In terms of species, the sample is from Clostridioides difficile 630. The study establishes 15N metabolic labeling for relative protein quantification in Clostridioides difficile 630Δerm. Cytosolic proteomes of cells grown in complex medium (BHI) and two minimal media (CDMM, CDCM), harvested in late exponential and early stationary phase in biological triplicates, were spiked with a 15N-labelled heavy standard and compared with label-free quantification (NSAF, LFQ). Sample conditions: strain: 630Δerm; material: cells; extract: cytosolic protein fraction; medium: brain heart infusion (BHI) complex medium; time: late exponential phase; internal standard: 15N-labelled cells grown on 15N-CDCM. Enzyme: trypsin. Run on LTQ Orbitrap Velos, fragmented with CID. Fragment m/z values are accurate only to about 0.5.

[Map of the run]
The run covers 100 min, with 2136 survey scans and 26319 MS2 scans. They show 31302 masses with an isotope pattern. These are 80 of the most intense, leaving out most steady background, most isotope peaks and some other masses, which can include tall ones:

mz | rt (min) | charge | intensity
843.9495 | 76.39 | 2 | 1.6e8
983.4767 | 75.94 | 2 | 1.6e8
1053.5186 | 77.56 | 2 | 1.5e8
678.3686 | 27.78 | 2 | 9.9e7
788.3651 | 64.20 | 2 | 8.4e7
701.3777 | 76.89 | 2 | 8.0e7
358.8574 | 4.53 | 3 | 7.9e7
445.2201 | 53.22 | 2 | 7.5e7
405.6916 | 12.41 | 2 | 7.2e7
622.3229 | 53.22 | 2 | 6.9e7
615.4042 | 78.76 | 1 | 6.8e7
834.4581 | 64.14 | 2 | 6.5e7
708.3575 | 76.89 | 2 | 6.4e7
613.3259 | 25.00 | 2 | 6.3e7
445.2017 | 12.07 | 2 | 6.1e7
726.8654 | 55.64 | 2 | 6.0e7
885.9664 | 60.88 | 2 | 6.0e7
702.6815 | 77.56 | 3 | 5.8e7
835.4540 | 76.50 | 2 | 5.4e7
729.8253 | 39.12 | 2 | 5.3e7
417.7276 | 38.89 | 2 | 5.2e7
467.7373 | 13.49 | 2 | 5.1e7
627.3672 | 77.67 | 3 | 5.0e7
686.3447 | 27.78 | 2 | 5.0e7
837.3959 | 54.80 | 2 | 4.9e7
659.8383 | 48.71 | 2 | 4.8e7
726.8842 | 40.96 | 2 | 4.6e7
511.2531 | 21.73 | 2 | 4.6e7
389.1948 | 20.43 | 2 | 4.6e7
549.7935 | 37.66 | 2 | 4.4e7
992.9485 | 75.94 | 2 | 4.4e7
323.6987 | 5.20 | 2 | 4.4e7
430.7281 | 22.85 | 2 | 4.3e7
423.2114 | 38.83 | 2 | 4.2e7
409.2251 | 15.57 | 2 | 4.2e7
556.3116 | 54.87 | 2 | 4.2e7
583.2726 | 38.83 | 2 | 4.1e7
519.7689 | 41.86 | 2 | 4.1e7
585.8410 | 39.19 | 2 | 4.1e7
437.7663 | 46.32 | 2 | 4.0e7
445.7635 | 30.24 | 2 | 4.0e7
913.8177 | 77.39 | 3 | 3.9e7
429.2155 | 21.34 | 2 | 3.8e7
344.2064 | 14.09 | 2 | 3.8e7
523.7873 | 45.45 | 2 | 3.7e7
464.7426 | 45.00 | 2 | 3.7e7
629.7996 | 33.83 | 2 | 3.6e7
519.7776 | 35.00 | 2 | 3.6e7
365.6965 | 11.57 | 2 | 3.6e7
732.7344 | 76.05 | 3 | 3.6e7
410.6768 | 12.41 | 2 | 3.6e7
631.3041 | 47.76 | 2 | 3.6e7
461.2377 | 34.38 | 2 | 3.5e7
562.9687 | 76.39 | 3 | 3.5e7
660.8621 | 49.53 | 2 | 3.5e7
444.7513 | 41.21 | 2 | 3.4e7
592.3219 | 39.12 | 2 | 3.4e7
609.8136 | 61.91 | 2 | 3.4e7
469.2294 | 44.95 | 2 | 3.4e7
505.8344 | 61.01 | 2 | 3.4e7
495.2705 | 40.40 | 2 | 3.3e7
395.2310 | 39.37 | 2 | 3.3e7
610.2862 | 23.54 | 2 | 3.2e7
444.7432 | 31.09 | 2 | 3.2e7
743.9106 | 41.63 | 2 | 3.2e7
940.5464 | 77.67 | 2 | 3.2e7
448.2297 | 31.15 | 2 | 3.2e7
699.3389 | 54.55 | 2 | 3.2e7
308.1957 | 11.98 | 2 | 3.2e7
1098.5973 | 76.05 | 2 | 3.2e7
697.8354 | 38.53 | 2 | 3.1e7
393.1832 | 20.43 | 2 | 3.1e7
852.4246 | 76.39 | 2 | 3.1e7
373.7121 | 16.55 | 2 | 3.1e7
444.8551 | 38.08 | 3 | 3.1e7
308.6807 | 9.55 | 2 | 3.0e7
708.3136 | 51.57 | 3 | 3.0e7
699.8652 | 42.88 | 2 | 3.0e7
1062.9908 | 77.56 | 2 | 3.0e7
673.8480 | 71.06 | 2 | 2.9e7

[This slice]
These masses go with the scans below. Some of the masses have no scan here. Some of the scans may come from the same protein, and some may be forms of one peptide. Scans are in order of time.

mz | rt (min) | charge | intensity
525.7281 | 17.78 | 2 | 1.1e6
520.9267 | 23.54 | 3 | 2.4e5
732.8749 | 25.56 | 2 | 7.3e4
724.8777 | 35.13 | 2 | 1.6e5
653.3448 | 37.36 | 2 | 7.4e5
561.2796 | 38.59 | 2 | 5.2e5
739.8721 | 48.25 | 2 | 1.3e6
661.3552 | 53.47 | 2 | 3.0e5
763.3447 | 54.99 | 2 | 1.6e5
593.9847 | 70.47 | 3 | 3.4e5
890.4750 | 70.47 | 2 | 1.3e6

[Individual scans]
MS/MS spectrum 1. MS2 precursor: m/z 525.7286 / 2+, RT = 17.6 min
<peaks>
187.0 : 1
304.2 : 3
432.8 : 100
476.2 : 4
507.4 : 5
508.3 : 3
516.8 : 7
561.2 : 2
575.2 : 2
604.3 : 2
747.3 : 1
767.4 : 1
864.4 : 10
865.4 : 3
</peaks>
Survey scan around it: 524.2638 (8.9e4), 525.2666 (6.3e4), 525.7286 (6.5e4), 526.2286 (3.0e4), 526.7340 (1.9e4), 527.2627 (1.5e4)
Interpretation: GEPYQGDER
ID confidence: very high, 99%
Fragment ions: y7++ (432.8) | y7+ (864.4) | p-H2O++ (516.8) | y4+ (476.2) | y2+ (304.2) | y7+ 13C (865.4) | b5+ (575.2) | b2+ (187.0) | b7+ (747.3) | y6+ (767.4)

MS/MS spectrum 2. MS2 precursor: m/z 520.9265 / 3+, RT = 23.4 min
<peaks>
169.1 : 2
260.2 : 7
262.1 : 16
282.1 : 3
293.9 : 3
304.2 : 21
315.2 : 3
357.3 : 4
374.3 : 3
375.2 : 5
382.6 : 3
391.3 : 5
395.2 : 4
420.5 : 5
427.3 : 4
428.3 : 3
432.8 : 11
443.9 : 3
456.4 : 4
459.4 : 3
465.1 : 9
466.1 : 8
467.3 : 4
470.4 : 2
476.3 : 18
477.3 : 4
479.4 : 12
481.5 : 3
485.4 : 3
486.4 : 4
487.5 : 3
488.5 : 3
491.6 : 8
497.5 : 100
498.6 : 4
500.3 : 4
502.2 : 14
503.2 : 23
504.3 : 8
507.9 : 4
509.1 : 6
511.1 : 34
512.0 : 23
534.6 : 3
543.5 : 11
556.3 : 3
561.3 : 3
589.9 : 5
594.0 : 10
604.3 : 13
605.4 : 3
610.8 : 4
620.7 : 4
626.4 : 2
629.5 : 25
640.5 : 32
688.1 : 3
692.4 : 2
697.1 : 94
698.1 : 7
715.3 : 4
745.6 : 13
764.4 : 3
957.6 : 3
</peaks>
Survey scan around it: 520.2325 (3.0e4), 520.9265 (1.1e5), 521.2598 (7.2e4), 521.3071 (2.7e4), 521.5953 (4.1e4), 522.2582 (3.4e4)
Against scan 1, the neutral mass is about 510.32 Da heavier. Recurring here: scan 1's y2+, y4+ and y7++.
Interpretation: APITKGEPYQGDER
ID confidence: very high, 99%
Fragment ions: y8++ or y13+++ (497.5) | y12++ (697.1) | b5+ (511.1) | y11++ (640.5) | b12++ (629.5) | y2+ (304.2) | y4+ (476.3) | y5+ (604.3) | y13++ (745.6) | b9++ (479.4) | b10++ (543.5) | y7++ (432.8) | y12+++ (465.1) | y10++ (589.9) | y4+ 13C (477.3) | y5+ 13C (605.4) | b9+ (957.6) | b3+ (282.1) | b2+ (169.1)

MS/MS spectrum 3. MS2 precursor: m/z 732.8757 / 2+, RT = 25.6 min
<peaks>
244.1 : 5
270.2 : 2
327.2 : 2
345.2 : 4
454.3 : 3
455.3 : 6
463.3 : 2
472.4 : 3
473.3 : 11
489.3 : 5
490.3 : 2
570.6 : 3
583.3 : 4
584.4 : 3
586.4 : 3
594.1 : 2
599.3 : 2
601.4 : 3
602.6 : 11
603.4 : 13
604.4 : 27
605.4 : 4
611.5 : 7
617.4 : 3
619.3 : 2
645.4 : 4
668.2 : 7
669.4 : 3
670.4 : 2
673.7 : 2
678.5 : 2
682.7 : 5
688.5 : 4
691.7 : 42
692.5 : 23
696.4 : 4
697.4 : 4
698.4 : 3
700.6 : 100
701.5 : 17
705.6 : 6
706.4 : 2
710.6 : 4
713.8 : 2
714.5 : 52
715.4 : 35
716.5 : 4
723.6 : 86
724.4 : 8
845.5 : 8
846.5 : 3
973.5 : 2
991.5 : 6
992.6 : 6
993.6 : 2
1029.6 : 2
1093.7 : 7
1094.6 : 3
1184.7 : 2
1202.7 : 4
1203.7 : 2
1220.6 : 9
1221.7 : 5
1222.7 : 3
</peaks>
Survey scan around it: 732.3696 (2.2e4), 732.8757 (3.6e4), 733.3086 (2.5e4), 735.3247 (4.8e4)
Interpretation: ELQTM[Oxidation]ISGDKTPK picked at isotope +1
ID confidence: very high, 99%
Fragment ions: p-H2O++ (723.6) | y4+ (473.3) | b11+ (1220.6) | y8+ (845.5) | y10+ (1093.7) | y9+ (992.6) | b9+ (991.5) | y2+ (244.1) | y6+ (645.4) | y3+ (345.2) | b11-H2O+ (1202.7) | y8+ 13C (846.5) | y10+ 13C (1094.6) | b5-H2O+ (601.4) | b4-H2O+ (454.3) | b4+ (472.4) | b5+ (619.3) | y9+ 13C (993.6) | b9-H2O+ (973.5)

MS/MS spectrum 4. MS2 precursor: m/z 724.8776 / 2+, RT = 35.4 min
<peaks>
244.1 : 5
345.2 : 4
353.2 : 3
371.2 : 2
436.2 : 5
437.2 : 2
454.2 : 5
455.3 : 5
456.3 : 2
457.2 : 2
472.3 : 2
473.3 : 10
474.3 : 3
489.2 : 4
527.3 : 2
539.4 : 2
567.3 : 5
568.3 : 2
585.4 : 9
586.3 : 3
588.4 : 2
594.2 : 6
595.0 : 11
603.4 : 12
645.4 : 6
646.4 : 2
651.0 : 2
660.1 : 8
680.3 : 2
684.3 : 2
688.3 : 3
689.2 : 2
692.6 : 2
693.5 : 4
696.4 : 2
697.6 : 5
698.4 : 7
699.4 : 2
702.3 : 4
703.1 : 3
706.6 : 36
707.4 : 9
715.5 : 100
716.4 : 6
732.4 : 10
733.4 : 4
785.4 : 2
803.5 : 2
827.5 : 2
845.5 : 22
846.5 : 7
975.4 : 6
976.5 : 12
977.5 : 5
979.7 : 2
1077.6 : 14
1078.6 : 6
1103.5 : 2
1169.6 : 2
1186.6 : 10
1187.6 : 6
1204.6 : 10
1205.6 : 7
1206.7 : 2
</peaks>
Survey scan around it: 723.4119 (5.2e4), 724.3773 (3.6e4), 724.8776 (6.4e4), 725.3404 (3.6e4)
Interpretation: ELQTMISGDKTPK picked at isotope +1
ID confidence: very high, 99%
Fragment ions: p-H2O++ (715.5) | y8+ (845.5) | y10+ (1077.6) | b5+ or y11++ (603.4) | y9+ (976.5) | y7+ (732.4) | b11-H2O+ (1186.6) | b11+ (1204.6) | y4+ (473.3) | b5-H2O+ (585.4) | y12++ (660.1) | y8+ 13C (846.5) | b6-H2O+ (698.4) | y6+ (645.4) | y10+ 13C (1078.6) | b9+ (975.4) | b4-H2O+ (454.2) | y2+ (244.1) | y9+ 13C (977.5) | y7+ 13C (733.4) | y3+ (345.2) | b3-H2O+ (353.2) | y4+ 13C (474.3) | b3+ (371.2) | b4+ (472.3) | y5+ (588.4) | b7-H2O+ (785.4) | y8-H2O+ (827.5) | b7+ (803.5) | y6+ 13C (646.4)

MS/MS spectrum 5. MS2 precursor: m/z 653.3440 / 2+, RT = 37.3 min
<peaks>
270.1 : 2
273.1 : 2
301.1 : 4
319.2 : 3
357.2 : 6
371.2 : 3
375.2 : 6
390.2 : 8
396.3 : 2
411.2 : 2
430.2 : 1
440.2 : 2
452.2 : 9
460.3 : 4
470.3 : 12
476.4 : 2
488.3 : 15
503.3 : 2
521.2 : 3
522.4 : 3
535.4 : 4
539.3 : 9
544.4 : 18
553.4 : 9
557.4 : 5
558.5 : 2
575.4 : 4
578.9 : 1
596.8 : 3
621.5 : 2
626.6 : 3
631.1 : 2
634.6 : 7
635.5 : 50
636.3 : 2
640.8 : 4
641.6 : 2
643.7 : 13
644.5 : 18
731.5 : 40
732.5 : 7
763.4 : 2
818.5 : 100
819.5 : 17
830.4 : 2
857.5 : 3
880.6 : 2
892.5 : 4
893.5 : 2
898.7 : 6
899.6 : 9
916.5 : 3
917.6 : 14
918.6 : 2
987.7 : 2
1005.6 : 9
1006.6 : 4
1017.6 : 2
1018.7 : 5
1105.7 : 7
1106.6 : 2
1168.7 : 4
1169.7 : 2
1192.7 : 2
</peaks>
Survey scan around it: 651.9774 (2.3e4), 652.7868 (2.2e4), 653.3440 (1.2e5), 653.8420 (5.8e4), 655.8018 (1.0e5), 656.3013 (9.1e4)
Interpretation: ISSTVSPMIASGR
ID confidence: very high, 99%
Fragment ions: y8+ (818.5) | y7+ (731.5) | p-H2O++ (644.5) | y11-H2O++ (544.4) | y8+ 13C (819.5) | b5+ (488.3) | y9+ (917.6) | b5-H2O+ (470.3) | y11++ (553.4) | y9-H2O+ (899.6) | y4+ (390.2) | y11+ (1105.7) | y7+ 13C (732.5) | y10+ (1018.7) | b6-H2O+ (557.4) | a5+ (460.3) | b6+ (575.4) | y3-H2O+ (301.1) | y12++ (596.8) | b9+ (916.5) | y3+ (319.2) | b4-H2O+ (371.2) | y9+ 13C (918.6) | y5+ (503.3) | y11+ 13C (1106.6) | b6-H2O+ 13C (558.5)

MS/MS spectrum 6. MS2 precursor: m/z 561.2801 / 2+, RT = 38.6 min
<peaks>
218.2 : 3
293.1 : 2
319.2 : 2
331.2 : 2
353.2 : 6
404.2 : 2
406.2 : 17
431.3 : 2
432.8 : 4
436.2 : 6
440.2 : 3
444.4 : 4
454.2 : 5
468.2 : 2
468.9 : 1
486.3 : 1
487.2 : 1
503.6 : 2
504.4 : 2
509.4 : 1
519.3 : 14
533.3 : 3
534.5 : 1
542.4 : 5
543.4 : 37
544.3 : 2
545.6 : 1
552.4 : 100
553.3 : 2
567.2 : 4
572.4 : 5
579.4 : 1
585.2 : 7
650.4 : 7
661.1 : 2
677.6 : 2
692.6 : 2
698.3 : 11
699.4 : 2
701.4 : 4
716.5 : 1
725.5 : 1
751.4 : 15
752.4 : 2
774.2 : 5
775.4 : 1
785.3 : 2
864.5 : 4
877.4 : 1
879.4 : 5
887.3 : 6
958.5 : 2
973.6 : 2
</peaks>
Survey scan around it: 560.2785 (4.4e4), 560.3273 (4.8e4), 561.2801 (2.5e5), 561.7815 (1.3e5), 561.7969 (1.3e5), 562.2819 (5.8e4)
Interpretation: ELQTMISGDK
ID confidence: very high, 99%
Fragment ions: p-H2O++ (552.4) | y4+ (406.2) | y7+ (751.4) | y5+ (519.3) | b6-H2O+ (698.3) | y6+ (650.4) | b5-H2O+ (585.2) | b3-H2O+ (353.2) | y8+ (879.4) | b4-H2O+ (454.2) | a4+ (444.4) | y8++ (440.2) | b9-NH3+ (958.5) | y3+ (319.2) | y7+ 13C (752.4)

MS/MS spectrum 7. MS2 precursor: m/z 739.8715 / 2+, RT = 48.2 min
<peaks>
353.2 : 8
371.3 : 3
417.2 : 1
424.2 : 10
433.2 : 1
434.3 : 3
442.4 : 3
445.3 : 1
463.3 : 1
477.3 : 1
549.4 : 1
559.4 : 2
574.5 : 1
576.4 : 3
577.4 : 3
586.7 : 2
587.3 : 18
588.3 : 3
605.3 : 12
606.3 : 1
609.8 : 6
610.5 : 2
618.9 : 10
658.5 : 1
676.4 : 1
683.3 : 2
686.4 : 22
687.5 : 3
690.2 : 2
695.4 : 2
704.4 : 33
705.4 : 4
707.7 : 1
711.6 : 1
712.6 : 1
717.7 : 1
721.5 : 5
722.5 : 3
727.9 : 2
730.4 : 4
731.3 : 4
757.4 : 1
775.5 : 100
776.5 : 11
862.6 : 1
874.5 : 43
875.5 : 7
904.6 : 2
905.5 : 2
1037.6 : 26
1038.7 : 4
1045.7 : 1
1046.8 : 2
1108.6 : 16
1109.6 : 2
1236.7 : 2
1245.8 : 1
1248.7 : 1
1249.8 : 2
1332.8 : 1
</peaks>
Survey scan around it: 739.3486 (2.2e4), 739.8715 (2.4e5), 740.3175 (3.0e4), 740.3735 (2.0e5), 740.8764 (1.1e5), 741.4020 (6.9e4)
Interpretation: ELQAYVPEDSLSK
ID confidence: very high, 99%
Fragment ions: y7+ (775.5) | y8+ (874.5) | b6+ (704.4) | y9+ (1037.6) | b6-H2O+ (686.4) | b5-H2O+ (587.3) | y10+ (1108.6) | b5+ (605.3) | y7+ 13C (776.5) | y11++ (618.9) | b4-H2O+ (424.2) | b3-H2O+ (353.2) | y8+ 13C (875.5) | b6+ 13C (705.4) | y9+ 13C (1038.7) | b4+ (442.4) | b3+ (371.3) | y4+ (434.3) | a5+ (577.4) | y10+ 13C (1109.6) | b5+ 13C (606.3)

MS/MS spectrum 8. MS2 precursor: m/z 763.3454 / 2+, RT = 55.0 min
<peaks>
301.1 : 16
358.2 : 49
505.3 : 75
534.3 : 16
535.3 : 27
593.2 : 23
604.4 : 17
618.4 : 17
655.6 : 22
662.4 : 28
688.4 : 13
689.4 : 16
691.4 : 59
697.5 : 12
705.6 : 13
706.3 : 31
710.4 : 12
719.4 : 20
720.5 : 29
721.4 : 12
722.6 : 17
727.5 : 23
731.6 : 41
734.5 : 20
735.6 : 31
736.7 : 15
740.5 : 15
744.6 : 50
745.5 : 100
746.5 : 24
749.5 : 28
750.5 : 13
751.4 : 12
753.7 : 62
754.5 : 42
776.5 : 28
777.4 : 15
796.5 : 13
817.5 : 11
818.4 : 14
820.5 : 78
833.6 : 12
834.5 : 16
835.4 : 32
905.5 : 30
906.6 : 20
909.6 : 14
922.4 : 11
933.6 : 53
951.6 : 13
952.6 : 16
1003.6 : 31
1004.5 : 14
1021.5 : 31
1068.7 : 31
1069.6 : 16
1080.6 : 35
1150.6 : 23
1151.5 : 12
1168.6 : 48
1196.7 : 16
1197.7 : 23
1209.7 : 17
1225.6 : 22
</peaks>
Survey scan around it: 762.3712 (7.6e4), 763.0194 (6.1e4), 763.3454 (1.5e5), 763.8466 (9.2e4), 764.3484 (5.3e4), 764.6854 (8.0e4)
Interpretation: DSNEM[Oxidation]IESVFGPGK
ID confidence: very high, 99%
Fragment ions: y8+ (820.5) | y5+ (505.3) | y7+ (691.4) | y9+ (933.6) | y4+ (358.2) | b10+ (1168.6) | y10+ (1080.6) | b7+ (835.4) | b9+ (1021.5) | b6+ (706.3) | y12++ (662.4) | b5+ (593.2) | b10-H2O+ (1150.6) | b11+ (1225.6) | y11+ (1209.7) | y6+ (604.4) | y3+ (301.1) | b7-NH3+ (818.4) | b8+ (922.4)

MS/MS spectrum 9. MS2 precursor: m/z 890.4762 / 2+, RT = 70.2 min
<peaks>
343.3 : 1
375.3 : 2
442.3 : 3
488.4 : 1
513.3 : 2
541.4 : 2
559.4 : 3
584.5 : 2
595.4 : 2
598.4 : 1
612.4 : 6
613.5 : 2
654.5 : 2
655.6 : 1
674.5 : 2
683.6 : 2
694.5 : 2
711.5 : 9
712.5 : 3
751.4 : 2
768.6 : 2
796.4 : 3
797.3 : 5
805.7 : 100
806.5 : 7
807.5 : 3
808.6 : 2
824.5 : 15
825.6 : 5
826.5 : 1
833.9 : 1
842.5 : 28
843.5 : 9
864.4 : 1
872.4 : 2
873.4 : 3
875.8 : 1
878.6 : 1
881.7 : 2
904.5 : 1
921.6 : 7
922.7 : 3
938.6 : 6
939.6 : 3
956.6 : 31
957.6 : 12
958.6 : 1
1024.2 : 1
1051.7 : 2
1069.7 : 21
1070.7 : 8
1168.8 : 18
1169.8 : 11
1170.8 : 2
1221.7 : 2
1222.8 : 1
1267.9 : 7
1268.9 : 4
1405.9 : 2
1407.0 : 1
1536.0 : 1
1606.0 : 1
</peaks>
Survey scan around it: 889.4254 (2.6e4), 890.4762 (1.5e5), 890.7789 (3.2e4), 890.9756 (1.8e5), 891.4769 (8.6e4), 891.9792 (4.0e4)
Interpretation: GIPNMVVLNPADALEAR
ID confidence: very high, 99%
Fragment ions: y15++ (805.7) | y9+ (956.6) | y8+ (842.5) | y10+ (1069.7) | y11+ (1168.8) | b8+ (824.5) | y9+ 13C (957.6) | y11+ 13C (1169.8) | b7+ (711.5) | y8+ 13C (843.5) | y10+ 13C (1070.7) | y12+ (1267.9) | b9-NH3+ (921.6) | b6+ (612.4) | b8+ 13C (825.6) | y12+ 13C (1268.9) | y5+ (559.4) | b7+ 13C (712.5) | b9-NH3+ 13C (922.7) | b5+ (513.3) | b6+ 13C (613.5) | b7-NH3+ (694.5) | y5-H2O+ (541.4) | y3+ (375.3) | b12+ (1221.7) | b12+ 13C (1222.8) | y4+ (488.4)

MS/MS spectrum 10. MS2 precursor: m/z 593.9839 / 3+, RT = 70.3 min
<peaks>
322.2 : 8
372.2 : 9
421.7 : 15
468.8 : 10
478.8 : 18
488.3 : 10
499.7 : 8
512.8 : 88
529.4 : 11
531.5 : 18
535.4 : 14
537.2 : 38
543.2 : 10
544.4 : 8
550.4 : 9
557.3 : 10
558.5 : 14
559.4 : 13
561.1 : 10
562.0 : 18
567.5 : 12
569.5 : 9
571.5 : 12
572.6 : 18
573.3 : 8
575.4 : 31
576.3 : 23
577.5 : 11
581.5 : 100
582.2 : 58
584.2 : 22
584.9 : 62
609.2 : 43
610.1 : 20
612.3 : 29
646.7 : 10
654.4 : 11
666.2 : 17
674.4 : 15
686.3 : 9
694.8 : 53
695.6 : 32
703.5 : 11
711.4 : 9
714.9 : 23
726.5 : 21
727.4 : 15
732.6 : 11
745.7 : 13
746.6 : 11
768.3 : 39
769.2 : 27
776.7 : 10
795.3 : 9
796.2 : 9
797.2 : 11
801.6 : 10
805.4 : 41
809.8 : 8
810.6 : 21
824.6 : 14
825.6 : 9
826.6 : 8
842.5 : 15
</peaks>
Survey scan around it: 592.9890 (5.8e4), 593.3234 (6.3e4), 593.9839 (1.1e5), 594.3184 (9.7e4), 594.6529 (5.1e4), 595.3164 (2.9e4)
Same neutral mass as scan 9, at another charge and at about the same time. The peaks in common include that scan's b6+, b7+, b8+, y4+, y8+ and y15++.
Interpretation: GIPNMVVLNPADALEAR
ID confidence: very high, 99%
Fragment ions: y11++ (584.9) | y15++ (805.4) | b15++ (768.3) | b6+ (612.3) | y9++ (478.8) | y6+ (674.4) | y8+ (842.5) | y10++ (535.4) | b8+ (824.6) | b14++ (703.5) | y4+ (488.3) | b7+ (711.4) | b8+ 13C (825.6)

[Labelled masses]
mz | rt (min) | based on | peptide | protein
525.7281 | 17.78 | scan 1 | GEPYQGDER | ABC-type transport system, sugar-family extracellular solute-binding protein (Q182N7)
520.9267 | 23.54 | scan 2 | APITKGEPYQGDER | ABC-type transport system, sugar-family extracellular solute-binding protein (Q182N7)
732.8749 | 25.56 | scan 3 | ELQTM[Oxidation]ISGDKTPK picked at isotope +1 | ABC-type transport system, sugar-family extracellular solute-binding protein (Q182N7)
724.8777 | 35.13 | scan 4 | ELQTMISGDKTPK picked at isotope +1 | ABC-type transport system, sugar-family extracellular solute-binding protein (Q182N7)
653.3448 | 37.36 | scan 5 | ISSTVSPMIASGR | Iron-dependent hydrogenase (Q18A87)
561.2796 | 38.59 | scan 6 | ELQTMISGDK | ABC-type transport system, sugar-family extracellular solute-binding protein (Q182N7)
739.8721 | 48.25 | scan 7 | ELQAYVPEDSLSK | ABC-type transport system, sugar-family extracellular solute-binding protein (Q182N7)
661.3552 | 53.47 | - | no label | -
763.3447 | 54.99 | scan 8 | DSNEM[Oxidation]IESVFGPGK | ABC-type transport system, sugar-family extracellular solute-binding protein (Q182N7)
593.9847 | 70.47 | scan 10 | GIPNMVVLNPADALEAR | tkt'
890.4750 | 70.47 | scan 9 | GIPNMVVLNPADALEAR | tkt'

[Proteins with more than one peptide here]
- Scans 1, 2, 3, 4, 6, 7 and 8: 6 peptides of ABC-type transport system, sugar-family extracellular solute-binding protein (CD630_25500, Q182N7). These scans cover residues 248-274, 353-366 and 397-409 of its 425 residues.